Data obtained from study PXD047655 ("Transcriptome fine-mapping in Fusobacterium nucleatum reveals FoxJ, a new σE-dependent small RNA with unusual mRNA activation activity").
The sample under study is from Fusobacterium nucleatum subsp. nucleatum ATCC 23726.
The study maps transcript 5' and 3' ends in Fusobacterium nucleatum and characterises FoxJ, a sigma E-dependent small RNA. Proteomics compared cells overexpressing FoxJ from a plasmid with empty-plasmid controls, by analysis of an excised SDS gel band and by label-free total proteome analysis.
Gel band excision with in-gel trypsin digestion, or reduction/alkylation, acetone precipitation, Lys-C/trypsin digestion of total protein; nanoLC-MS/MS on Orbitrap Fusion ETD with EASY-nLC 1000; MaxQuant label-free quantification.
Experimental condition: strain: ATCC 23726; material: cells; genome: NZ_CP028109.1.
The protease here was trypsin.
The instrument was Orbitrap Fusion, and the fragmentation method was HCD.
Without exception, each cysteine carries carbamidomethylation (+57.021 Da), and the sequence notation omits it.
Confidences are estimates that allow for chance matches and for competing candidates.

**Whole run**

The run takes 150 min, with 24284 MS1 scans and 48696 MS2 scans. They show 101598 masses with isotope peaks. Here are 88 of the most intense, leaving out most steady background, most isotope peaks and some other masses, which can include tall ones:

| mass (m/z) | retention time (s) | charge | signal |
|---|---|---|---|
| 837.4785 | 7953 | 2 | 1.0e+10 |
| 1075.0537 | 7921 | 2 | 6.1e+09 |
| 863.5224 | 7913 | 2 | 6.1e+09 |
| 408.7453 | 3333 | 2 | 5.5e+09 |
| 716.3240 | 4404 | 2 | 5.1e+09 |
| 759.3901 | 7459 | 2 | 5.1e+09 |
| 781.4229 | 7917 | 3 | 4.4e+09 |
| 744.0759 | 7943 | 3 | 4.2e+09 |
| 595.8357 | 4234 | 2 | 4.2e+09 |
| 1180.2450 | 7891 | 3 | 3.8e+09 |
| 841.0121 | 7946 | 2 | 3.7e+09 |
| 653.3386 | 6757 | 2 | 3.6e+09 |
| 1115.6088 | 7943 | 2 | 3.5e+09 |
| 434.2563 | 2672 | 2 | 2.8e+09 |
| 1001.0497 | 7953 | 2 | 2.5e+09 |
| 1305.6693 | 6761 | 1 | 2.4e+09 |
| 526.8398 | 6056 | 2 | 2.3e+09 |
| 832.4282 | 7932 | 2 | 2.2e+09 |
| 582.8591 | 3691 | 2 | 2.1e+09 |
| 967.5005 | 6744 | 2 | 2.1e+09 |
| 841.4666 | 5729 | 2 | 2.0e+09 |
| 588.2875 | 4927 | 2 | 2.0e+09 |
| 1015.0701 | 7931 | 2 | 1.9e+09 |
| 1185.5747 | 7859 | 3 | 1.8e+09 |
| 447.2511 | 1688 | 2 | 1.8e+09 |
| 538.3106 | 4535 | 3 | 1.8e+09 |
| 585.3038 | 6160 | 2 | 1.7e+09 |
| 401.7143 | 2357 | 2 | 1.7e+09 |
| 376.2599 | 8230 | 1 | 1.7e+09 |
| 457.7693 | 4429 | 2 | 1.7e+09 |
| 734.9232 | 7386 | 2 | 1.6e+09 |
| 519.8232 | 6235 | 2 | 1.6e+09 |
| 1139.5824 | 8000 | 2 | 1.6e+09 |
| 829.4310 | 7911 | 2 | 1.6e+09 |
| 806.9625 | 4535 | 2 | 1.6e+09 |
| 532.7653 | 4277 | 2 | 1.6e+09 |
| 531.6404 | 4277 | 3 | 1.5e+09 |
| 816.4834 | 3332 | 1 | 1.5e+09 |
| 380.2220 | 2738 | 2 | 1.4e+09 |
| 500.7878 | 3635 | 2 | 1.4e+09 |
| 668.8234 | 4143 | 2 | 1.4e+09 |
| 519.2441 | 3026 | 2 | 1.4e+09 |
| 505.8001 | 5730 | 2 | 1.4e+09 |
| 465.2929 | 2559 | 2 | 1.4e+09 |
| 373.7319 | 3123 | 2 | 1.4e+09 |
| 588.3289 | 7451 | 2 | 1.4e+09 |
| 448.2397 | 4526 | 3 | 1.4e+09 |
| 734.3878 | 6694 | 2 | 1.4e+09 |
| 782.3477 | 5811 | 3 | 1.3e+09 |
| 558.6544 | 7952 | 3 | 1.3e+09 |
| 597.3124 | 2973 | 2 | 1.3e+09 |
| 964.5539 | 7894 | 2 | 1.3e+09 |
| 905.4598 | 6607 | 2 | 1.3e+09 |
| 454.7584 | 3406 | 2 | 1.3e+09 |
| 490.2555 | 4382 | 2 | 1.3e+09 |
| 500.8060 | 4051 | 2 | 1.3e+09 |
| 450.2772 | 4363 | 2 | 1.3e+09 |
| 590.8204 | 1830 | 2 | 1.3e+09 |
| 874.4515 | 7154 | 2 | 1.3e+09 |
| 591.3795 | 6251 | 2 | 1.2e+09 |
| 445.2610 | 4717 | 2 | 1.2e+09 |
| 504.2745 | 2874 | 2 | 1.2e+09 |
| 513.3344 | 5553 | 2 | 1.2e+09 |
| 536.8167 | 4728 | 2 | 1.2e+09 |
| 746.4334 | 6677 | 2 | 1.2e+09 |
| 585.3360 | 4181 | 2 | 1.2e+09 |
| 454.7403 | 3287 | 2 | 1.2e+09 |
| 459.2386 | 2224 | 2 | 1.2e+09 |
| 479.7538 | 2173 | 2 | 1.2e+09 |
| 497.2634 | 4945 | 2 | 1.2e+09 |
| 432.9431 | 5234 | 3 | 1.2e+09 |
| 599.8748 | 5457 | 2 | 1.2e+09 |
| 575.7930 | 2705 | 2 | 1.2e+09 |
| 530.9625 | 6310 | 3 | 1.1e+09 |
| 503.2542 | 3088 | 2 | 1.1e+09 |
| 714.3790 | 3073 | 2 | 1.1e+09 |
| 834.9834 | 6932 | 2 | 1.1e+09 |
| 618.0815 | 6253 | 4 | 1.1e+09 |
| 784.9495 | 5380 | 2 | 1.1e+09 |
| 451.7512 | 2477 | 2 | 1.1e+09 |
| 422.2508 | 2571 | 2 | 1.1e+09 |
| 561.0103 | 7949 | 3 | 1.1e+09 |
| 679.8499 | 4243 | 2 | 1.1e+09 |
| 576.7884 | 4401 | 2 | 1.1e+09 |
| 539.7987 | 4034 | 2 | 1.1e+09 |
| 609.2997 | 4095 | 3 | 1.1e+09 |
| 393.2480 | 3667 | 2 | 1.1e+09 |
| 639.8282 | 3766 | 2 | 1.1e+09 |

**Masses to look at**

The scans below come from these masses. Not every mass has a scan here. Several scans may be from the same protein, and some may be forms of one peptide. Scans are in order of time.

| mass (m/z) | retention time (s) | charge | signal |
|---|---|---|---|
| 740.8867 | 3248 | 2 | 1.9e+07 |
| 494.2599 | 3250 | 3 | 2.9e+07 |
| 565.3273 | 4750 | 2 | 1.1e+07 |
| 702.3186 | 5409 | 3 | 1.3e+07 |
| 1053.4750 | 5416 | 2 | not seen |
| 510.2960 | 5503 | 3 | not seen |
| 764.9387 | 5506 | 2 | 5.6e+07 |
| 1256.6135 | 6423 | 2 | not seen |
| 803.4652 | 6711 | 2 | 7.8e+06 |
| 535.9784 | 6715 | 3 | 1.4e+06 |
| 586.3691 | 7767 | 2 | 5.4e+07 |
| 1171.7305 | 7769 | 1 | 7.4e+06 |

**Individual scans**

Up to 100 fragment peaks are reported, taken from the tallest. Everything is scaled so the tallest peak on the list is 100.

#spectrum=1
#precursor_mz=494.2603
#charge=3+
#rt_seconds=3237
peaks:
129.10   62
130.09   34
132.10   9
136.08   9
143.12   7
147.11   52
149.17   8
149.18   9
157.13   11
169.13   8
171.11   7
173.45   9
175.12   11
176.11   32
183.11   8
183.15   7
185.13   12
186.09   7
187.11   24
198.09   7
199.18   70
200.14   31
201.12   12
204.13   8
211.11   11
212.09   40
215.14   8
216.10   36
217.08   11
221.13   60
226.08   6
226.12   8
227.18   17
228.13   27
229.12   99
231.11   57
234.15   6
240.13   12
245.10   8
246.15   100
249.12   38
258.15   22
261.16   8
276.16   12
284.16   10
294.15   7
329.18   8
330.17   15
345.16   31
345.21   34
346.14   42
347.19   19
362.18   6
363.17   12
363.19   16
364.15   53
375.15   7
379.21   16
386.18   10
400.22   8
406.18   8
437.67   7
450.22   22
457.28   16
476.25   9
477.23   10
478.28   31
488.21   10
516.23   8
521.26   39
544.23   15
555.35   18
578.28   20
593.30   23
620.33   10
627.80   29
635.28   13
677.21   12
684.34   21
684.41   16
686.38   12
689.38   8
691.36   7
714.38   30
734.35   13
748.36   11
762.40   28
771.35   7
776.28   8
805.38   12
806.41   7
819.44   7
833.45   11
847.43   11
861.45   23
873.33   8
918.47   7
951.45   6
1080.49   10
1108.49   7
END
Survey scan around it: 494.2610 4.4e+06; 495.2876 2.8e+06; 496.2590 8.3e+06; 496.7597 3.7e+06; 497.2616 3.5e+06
Ion assignments: 129.10 (y1-H2O); 130.09 (y1-NH3); 147.11 (y1); 199.18 (a2); 227.18 (b2); 258.15 (y2-H2O); 276.16 (y2); 363.19 (y3); 375.15 (int ASSE); 450.22 (y4); 488.21 (int SRDE); 521.26 (y5); 620.33 (y6); 627.80 (y11++); 684.34 (y12++); 686.38 (a6); 714.38 (b6); 833.45 (a7); 861.45 (b7)
Likeliest peptide: IISRDEFVASSEK
Confidence in the match: 99%
Alternative assignments: -
Source protein: adenosylhomocysteine nucleosidase (mtnN, D5RA59)

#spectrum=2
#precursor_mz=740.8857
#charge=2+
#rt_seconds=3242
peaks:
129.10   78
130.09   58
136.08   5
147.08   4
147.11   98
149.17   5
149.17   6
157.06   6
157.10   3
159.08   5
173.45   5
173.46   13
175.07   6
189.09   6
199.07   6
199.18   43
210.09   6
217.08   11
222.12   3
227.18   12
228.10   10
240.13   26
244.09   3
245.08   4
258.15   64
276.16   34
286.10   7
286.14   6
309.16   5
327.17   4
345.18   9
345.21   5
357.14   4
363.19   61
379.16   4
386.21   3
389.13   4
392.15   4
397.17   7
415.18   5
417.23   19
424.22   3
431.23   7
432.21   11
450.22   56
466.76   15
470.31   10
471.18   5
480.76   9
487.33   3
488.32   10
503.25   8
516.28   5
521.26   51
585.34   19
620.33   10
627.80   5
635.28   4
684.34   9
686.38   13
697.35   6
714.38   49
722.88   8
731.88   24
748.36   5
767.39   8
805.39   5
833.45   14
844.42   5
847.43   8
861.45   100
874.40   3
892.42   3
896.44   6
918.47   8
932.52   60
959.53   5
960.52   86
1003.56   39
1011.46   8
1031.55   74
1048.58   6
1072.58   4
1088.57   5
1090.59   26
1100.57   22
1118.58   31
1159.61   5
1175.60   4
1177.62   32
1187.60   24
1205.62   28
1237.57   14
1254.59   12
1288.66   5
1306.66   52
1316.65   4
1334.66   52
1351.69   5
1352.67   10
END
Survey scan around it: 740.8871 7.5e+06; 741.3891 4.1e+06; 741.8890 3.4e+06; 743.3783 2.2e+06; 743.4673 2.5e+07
Same neutral mass as scan 1, at another charge and at about the same time. The peaks in common include scan 1's y1, y2, y3, y4, y5, y6, y11++ and y12++.
Ion assignments: 129.10 (y1-H2O); 130.09 (y1-NH3); 147.08 (int SS-CO); 147.11 (y1); 157.06 (int SS-H2O); 159.08 (int AS); 175.07 (int SS); 189.09 (int SE-CO); 199.07 (int SE-H2O); 199.18 (a2); 217.08 (int SE); 227.18 (b2); 245.08 (int DE); 258.15 (y2-H2O); 276.16 (y2); 345.18 (y3-H2O); 363.19 (y3); 392.15 (int DEF); 431.23 (b7++); 432.21 (y4-H2O); 450.22 (y4); 470.31 (b4); 480.76 (b8++); 503.25 (y5-H2O); 516.28 (b9++); 521.26 (y5); 585.34 (b5); 620.33 (y6); 627.80 (y11++); 684.34 (y12++); 686.38 (a6); 697.35 (b6-NH3); 714.38 (b6); 731.88 (prec-H2O++); 767.39 (y7); 833.45 (a7); 844.42 (b7-NH3); 861.45 (b7); 896.44 (y8); 932.52 (a8); 960.52 (b8); 1003.56 (a9); 1011.46 (y9); 1031.55 (b9); 1090.59 (a10); 1100.57 (b10-H2O); 1118.58 (b10); 1177.62 (a11); 1187.60 (b11-H2O); 1205.62 (b11); 1237.57 (y11-NH3); 1254.59 (y11); 1306.66 (a12); 1316.65 (b12-H2O); 1334.66 (b12)
Likeliest peptide: IISRDEFVASSEK
Confidence in the match: 99%
Alternative assignments: -
Source protein: adenosylhomocysteine nucleosidase (mtnN, D5RA59)

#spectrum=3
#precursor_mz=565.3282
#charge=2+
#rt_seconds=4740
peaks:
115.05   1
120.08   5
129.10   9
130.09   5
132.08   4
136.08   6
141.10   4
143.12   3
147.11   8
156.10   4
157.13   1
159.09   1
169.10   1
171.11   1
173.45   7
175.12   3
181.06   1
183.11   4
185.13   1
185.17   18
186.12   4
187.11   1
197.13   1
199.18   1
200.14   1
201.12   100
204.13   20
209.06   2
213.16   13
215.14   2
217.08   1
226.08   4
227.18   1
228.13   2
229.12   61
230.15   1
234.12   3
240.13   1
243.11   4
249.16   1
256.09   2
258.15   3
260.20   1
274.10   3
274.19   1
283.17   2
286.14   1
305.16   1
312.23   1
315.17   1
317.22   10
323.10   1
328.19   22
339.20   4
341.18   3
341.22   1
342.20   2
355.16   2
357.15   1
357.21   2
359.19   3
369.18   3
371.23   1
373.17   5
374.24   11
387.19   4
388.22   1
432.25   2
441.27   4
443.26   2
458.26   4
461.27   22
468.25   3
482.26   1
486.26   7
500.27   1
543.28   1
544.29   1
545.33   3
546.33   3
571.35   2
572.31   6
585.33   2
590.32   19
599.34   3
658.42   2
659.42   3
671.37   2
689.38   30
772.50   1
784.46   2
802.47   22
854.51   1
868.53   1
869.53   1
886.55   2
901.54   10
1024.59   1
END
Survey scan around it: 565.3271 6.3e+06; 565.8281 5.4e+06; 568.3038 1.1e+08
Ion assignments: 129.10 (y1-H2O); 130.09 (y1-NH3); 143.12 (int GI-CO); 147.11 (y1); 171.11 (int GI); 185.17 (int IV-CO); 186.12 (y2-H2O); 187.11 (y2-NH3); 201.12 (a2); 204.13 (y2); 213.16 (int IV); 217.08 (int ES); 228.13 (int GIG); 229.12 (b2); 240.13 (int SGI-H2O); 256.09 (int ESG-H2O); 258.15 (int SGI); 274.10 (int ESG); 312.23 (int VLV); 315.17 (int SGIG); 317.22 (y3); 328.19 (b3); 342.20 (int LVE); 357.21 (y4-NH3); 373.17 (int VESG); 374.24 (y4); 387.19 (int ESGI); 441.27 (b4); 443.26 (y5-H2O); 461.27 (y5); 572.31 (y6-H2O); 590.32 (y6); 671.37 (y7-H2O); 689.38 (y7); 784.46 (y8-H2O); 802.47 (y8); 901.54 (y9)
Likeliest peptide: DIVLVESGIGK
Confidence in the match: 99%
Alternative assignments: -
Source protein: adenosylhomocysteine nucleosidase (mtnN, D5RA59)

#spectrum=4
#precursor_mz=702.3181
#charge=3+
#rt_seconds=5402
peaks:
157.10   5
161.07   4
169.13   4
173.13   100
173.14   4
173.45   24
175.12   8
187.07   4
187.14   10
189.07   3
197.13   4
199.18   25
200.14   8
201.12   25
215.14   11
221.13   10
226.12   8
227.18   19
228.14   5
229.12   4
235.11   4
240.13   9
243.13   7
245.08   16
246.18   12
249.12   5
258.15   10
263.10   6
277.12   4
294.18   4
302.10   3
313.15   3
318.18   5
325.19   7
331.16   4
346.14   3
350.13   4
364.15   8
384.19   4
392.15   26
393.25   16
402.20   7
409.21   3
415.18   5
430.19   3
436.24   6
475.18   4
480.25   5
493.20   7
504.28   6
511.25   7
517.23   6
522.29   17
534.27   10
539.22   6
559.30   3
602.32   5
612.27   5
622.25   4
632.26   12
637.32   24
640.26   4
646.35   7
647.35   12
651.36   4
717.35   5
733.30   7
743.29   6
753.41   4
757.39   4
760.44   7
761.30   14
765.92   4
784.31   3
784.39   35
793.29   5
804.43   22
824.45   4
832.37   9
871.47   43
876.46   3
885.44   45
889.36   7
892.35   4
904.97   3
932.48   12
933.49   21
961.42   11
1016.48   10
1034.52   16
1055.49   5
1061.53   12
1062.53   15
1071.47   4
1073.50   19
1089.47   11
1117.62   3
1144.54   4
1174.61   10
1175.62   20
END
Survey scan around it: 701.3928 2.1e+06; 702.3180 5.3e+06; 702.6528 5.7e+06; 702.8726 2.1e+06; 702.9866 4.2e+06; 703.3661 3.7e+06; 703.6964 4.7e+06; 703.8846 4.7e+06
Ion assignments: 173.13 (a2); 197.13 (y3++); 201.12 (b2); 246.18 (y2); 302.10 (int ADD); 313.15 (int SDK-H2O); 331.16 (int SDK); 346.14 (int TFD-H2O); 364.15 (int TFD); 384.19 (y6-NH3++); 392.15 (int FDE); 393.25 (y3); 402.20 (int SDKA); 430.19 (int DKAD); 493.20 (int TFDE); 504.28 (y4-H2O); 522.29 (y4); 539.22 (int FDEF); 602.32 (b6); 637.32 (y5); 717.35 (b7); 784.39 (y6); 832.37 (b8); 885.44 (y7); 961.42 (b9); 1016.48 (y8); 1055.49 (y9-H2O); 1071.47 (b11-H2O); 1073.50 (y9); 1089.47 (b11); 1144.54 (y10)
Likeliest peptide: SISDKADDEAGMTFDEFVK
Confidence in the match: 99%
Alternative assignments: -
Source protein: adenosylhomocysteine nucleosidase (mtnN, D5RA59)

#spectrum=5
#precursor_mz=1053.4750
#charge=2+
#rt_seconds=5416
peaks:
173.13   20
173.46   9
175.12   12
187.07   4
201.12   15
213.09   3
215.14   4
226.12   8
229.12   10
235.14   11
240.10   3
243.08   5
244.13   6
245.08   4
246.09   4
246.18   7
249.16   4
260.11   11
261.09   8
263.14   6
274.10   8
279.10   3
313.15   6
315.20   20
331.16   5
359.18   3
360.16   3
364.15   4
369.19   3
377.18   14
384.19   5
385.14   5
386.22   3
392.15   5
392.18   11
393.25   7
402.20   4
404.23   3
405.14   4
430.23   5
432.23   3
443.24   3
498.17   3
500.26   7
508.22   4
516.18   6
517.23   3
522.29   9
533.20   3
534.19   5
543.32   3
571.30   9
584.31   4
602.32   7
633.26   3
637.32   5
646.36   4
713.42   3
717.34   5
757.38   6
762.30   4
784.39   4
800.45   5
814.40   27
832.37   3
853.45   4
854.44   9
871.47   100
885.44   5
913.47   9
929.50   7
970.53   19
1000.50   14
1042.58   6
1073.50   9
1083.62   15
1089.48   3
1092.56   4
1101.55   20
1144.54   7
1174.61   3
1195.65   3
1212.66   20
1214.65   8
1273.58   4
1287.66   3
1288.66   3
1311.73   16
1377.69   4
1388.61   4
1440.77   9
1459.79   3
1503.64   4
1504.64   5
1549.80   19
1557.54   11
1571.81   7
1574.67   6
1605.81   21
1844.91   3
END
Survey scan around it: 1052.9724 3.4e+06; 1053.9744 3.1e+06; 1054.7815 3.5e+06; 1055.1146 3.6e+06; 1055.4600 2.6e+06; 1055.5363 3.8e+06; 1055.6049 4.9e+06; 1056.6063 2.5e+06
Ion assignments: 173.13 (a2); 201.12 (b2); 246.18 (y2); 393.25 (y3); 522.29 (y4); 584.31 (b6-H2O); 602.32 (b6); 637.32 (y5); 717.34 (b7); 784.39 (y6); 832.37 (b8); 885.44 (y7); 1073.50 (y9); 1089.48 (b11); 1144.54 (y10); 1273.58 (y11); 1388.61 (y12); 1503.64 (y13); 1504.64 (y13 iso1); 1574.67 (y14)
Likeliest peptide: SISDKADDEAGMTFDEFVK with an M+1 precursor
Confidence in the match: 99%
Alternative assignments: -
Source protein: adenosylhomocysteine nucleosidase (mtnN, D5RA59)

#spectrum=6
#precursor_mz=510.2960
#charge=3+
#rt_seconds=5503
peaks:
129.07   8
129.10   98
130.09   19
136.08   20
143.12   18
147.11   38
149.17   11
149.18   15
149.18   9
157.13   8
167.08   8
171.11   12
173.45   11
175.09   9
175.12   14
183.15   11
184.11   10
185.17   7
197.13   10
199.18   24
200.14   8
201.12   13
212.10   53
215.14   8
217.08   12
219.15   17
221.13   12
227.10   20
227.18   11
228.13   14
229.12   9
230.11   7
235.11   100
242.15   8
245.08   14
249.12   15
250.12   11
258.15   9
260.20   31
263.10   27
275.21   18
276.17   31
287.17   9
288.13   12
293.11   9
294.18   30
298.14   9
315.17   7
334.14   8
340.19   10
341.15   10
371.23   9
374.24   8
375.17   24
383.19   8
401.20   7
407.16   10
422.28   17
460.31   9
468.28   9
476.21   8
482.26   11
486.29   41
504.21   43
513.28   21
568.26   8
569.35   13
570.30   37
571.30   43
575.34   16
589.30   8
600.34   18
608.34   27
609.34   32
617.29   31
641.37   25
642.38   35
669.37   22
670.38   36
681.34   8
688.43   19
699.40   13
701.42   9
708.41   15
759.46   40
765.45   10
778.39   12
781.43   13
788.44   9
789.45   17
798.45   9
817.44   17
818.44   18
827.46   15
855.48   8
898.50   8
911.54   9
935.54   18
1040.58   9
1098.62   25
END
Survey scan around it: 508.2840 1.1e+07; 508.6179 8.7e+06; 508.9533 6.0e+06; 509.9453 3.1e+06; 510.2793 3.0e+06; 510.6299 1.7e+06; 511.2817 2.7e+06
Ion assignments: 129.10 (y1-H2O); 130.09 (y1-NH3); 147.11 (y1); 199.18 (a2); 227.18 (b2); 260.20 (y2); 371.23 (y3-H2O); 374.24 (b3); 486.29 (y4); 600.34 (y5); 699.40 (y6); 827.46 (y8); 898.50 (y9); 911.54 (b10-H2O)
Likeliest peptide: IIFTGVAGAVNPEIK
Confidence in the match: 90%
Alternative assignments: -
Source protein: adenosylhomocysteine nucleosidase (mtnN, D5RA59)
Likely also present: DFAIDTVIK [z=2] - 263.10 (b2); 334.14 (b3); 460.31 (y4); 575.34 (y5); 688.43 (y6); 759.46 (y7)

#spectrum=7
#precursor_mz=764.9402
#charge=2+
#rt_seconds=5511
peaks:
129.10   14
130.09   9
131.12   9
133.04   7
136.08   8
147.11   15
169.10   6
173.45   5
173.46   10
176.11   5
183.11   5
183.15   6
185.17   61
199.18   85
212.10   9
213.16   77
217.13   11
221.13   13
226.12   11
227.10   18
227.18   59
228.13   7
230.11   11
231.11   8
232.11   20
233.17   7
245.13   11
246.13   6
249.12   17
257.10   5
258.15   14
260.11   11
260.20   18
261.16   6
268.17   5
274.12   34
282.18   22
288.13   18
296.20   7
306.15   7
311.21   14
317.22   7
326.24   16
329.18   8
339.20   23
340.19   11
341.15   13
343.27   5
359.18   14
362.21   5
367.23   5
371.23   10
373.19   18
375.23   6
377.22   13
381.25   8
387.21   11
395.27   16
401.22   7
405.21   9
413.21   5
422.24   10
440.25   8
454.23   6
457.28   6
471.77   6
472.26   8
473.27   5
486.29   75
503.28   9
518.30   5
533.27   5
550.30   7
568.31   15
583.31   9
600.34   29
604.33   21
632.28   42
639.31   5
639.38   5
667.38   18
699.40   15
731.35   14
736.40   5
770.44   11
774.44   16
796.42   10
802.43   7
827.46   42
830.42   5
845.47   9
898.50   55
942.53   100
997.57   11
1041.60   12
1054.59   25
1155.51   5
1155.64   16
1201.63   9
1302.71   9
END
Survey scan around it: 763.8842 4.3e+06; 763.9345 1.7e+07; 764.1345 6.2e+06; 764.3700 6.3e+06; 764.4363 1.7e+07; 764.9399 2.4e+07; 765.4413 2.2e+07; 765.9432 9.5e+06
The same neutral mass as scan 6, at another charge and at about the same time. Shared peaks include that scan's b2, y1, y2, y4, y5, y6, y8 and y9.
Ion assignments: 129.10 (y1-H2O); 130.09 (y1-NH3); 147.11 (y1); 199.18 (a2); 227.18 (b2); 228.13 (int GVA); 258.15 (int TGV); 260.20 (y2); 288.13 (int FTG-H2O); 306.15 (int FTG); 329.18 (int TGVA); 340.19 (int PEI); 341.15 (int NPE); 362.21 (int IFT); 371.23 (y3-H2O); 405.21 (int FTGV); 454.23 (int NPEI); 457.28 (b4-H2O); 486.29 (y4); 583.31 (y5-NH3); 600.34 (y5); 699.40 (y6); 770.44 (y7); 827.46 (y8); 898.50 (y9); 997.57 (y10); 1054.59 (y11); 1155.64 (y12); 1302.71 (y13)
Likeliest peptide: IIFTGVAGAVNPEIK
Confidence in the match: 99%
Alternative assignments: -
Source protein: adenosylhomocysteine nucleosidase (mtnN, D5RA59)
Likely also present: VIICVPAGITQVEK [z=2] - 213.16 (b2); 326.24 (b3); 375.23 (y3); 503.28 (y4); 604.33 (y5); 774.44 (y7); 845.47 (y8); 942.53 (y9); 1041.60 (y10); 1201.63 (y11)

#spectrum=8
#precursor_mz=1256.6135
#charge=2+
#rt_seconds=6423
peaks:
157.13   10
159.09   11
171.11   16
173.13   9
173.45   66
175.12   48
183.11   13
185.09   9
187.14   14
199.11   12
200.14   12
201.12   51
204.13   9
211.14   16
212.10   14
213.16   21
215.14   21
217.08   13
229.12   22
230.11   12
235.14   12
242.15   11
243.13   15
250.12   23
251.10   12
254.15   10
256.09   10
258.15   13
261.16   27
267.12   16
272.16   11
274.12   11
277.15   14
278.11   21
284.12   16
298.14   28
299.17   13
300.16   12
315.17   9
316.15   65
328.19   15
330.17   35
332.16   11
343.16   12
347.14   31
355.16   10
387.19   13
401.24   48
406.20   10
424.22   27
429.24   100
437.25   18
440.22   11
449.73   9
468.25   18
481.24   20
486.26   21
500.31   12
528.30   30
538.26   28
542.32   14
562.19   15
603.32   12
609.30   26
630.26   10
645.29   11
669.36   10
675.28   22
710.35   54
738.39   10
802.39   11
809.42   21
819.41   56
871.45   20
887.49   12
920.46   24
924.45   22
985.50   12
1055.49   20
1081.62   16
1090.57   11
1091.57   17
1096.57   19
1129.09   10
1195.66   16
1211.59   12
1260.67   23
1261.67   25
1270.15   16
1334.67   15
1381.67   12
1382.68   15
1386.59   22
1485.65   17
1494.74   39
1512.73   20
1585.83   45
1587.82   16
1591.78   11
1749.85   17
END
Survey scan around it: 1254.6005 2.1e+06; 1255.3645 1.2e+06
Ion assignments: 173.13 (a2); 183.11 (b2-H2O); 201.12 (b2); 212.10 (int TAG-H2O); 230.11 (int TAG); 254.15 (int IGT-H2O); 272.16 (int IGT); 298.14 (b3-H2O); 316.15 (b3); 328.19 (int DIV); 330.17 (int TDI); 387.19 (int IGTD); 401.24 (a4); 424.22 (y3); 429.24 (b4); 481.24 (y4); 500.31 (a5); 528.30 (b5); 538.26 (y5); 609.30 (y6); 710.35 (y7); 809.42 (y8); 924.45 (y9); 1055.49 (y10); 1386.59 (y13); 1485.65 (y14)
Likeliest peptide: VTDIVIGTDLVESDMDVTAGGNYK
Confidence in the match: 99%
Alternative assignments: -
Source protein: adenosylhomocysteine nucleosidase (mtnN, D5RA59)

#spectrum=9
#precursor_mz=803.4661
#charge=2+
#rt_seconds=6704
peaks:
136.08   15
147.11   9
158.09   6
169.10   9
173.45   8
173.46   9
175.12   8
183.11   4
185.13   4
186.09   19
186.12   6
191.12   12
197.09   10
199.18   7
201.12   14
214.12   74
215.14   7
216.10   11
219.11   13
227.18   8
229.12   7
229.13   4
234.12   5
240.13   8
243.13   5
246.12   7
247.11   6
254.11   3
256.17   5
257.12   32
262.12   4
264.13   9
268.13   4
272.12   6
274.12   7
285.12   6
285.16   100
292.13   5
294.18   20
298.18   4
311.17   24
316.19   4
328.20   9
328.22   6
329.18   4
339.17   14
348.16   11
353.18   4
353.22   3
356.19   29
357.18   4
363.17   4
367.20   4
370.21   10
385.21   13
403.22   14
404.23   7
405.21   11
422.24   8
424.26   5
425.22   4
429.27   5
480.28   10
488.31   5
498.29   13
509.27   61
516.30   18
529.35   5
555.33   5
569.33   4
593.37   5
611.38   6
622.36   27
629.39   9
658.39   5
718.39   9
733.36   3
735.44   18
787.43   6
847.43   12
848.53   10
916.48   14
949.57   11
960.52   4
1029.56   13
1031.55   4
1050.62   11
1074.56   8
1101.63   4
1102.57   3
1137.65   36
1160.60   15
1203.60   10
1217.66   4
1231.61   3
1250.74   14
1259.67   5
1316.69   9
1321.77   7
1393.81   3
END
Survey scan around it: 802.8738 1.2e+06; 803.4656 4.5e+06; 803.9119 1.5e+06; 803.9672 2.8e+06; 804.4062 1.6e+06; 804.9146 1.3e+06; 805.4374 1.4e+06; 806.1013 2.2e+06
Ion assignments: 147.11 (y1); 158.09 (int NA-CO); 183.11 (int IS-H2O); 185.13 (int AI); 186.09 (int NA); 186.12 (a2); 197.09 (b2-NH3); 199.18 (int LL-CO); 201.12 (int IS); 214.12 (b2); 215.14 (int TL); 216.10 (int SQ); 227.18 (int LL); 256.17 (int AAI); 257.12 (int NAA); 268.13 (b3-NH3); 285.16 (b3); 294.18 (y2); 298.18 (int TTL-H2O); 311.17 (int ISQ-H2O); 316.19 (int TTL); 328.20 (a4); 328.22 (int TLL); 329.18 (int ISQ); 339.17 (b4-NH3); 356.19 (b4); 363.17 (int SQF); 370.21 (int NAAI); 403.22 (int ISTT); 404.23 (y3-H2O); 405.21 (y3-NH3); 422.24 (y3); 429.27 (int TTLL); 509.27 (y4); 569.33 (y10++); 622.36 (y5); 735.44 (y6); 848.53 (y7); 949.57 (y8); 1050.62 (y9); 1137.65 (y10); 1250.74 (y11); 1321.77 (y12)
Likeliest peptide: VNAAISTTLLISQFK
Confidence in the match: 99%
Alternative assignments: -
Source protein: adenosylhomocysteine nucleosidase (mtnN, D5RA59)

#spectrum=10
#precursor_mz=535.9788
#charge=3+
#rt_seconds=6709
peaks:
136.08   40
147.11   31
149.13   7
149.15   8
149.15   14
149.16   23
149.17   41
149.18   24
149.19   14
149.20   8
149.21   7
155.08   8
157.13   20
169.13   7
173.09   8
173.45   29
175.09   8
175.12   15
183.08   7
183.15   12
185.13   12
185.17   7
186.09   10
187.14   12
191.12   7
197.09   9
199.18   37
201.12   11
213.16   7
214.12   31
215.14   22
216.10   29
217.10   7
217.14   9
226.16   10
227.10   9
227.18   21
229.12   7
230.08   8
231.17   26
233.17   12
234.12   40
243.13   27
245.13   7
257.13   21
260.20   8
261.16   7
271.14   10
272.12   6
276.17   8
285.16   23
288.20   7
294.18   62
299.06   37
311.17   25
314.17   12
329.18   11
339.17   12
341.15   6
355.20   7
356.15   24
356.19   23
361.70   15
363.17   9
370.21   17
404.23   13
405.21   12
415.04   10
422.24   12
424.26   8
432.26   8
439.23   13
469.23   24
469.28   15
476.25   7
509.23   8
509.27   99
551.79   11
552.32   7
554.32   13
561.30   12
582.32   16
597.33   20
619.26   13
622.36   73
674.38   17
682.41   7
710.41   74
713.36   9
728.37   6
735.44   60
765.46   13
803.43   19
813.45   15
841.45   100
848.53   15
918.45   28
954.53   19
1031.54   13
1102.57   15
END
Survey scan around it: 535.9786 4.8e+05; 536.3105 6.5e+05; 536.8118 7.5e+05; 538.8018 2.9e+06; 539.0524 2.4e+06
Same neutral mass as scan 9, in a different charge state and at about the same time. The peaks in common include scan 9's b4, y1, y2, y3, y4, y5, y6 and y7.
Ion assignments: 147.11 (y1); 197.09 (b2-NH3); 214.12 (b2); 257.13 (int NAA); 276.17 (y2-H2O); 285.16 (b3); 294.18 (y2); 311.17 (int ISQ-H2O); 329.18 (int ISQ); 339.17 (b4-NH3); 356.19 (b4); 363.17 (int SQF); 370.21 (int NAAI); 404.23 (y3-H2O); 405.21 (y3-NH3); 422.24 (y3); 469.28 (b5); 476.25 (int ISQF); 509.27 (y4); 622.36 (y5); 735.44 (y6); 848.53 (y7)
Likeliest peptide: VNAAISTTLLISQFK
Confidence in the match: 99%
Alternative assignments: -
Source protein: adenosylhomocysteine nucleosidase (mtnN, D5RA59)
Likely also present: NFLEALDELEREK [z=3] - 432.26 (y3); 561.30 (y4); 674.38 (y5); 803.43 (y6); 918.45 (y7); 1031.54 (y8); 1102.57 (y9)

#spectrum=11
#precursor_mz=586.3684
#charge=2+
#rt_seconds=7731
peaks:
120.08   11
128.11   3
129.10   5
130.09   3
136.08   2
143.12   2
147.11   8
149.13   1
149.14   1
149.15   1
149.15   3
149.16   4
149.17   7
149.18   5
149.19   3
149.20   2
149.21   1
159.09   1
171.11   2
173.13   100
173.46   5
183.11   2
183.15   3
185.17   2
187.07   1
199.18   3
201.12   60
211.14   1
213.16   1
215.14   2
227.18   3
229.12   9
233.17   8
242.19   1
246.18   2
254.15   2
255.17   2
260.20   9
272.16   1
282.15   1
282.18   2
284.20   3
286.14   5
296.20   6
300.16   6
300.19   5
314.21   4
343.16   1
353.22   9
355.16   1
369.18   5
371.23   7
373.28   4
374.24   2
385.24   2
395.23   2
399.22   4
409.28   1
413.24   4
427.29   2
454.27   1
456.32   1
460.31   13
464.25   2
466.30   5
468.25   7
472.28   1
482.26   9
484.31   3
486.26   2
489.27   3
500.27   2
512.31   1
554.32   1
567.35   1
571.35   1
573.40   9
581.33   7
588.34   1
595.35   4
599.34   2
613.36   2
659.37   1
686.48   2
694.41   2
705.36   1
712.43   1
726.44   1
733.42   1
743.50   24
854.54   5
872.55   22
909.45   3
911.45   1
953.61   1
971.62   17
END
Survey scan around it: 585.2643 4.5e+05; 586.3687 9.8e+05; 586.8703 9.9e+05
Ion assignments: 129.10 (y1-H2O); 130.09 (y1-NH3); 143.12 (int GI-CO); 147.11 (y1); 171.11 (int GI); 173.13 (a2); 183.11 (b2-H2O); 185.17 (int IV-CO); 187.07 (int EG); 199.18 (int IL-CO); 201.12 (b2); 213.16 (int IV); 227.18 (int IL); 229.12 (int VE); 242.19 (y2-H2O); 260.20 (y2); 282.15 (int EGI-H2O); 282.18 (b3-H2O); 284.20 (int GIL); 286.14 (int VEG); 296.20 (int ILS-H2O); 300.16 (int EGI); 300.19 (b3); 314.21 (int ILS); 371.23 (int GILS); 373.28 (y3); 399.22 (int IVEG); 413.24 (int EGIL); 427.29 (int ILSI); 460.31 (y4); 468.25 (b5-H2O); 486.26 (b5); 571.35 (a6); 573.40 (y5); 581.33 (b6-H2O); 599.34 (b6); 686.48 (y6); 694.41 (b7-H2O); 712.43 (b7); 743.50 (y7); 854.54 (y8-H2O); 872.55 (y8); 953.61 (y9-H2O); 971.62 (y9)
Likeliest peptide: SIVEGILSIIK
Confidence in the match: 99%
Alternative assignments: -
Source protein: adenosylhomocysteine nucleosidase (mtnN, D5RA59)

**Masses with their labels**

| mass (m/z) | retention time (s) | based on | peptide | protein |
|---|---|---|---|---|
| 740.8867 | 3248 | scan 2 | IISRDEFVASSEK | mtnN |
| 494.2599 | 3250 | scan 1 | IISRDEFVASSEK | mtnN |
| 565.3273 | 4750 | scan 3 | DIVLVESGIGK | mtnN |
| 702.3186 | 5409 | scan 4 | SISDKADDEAGMTFDEFVK | mtnN |
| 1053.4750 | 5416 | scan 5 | SISDKADDEAGMTFDEFVK with an M+1 precursor | mtnN |
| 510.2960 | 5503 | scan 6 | IIFTGVAGAVNPEIK | mtnN |
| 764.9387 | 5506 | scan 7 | IIFTGVAGAVNPEIK | mtnN |
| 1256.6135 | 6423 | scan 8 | VTDIVIGTDLVESDMDVTAGGNYK | mtnN |
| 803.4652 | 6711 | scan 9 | VNAAISTTLLISQFK | mtnN |
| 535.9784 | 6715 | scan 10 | VNAAISTTLLISQFK | mtnN |
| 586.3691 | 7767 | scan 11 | SIVEGILSIIK | mtnN |
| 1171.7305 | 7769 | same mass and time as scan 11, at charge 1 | SIVEGILSIIK | mtnN |

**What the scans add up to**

- Scans 1, 2, 3, 4, 5, 6, 7, 8, 9, 10 and 11: 7 peptides of adenosylhomocysteine nucleosidase (mtnN, D5RA59). These scans cover residues 42-67, 71-109, 149-161, 197-215 and 223-233 of its 233 residues.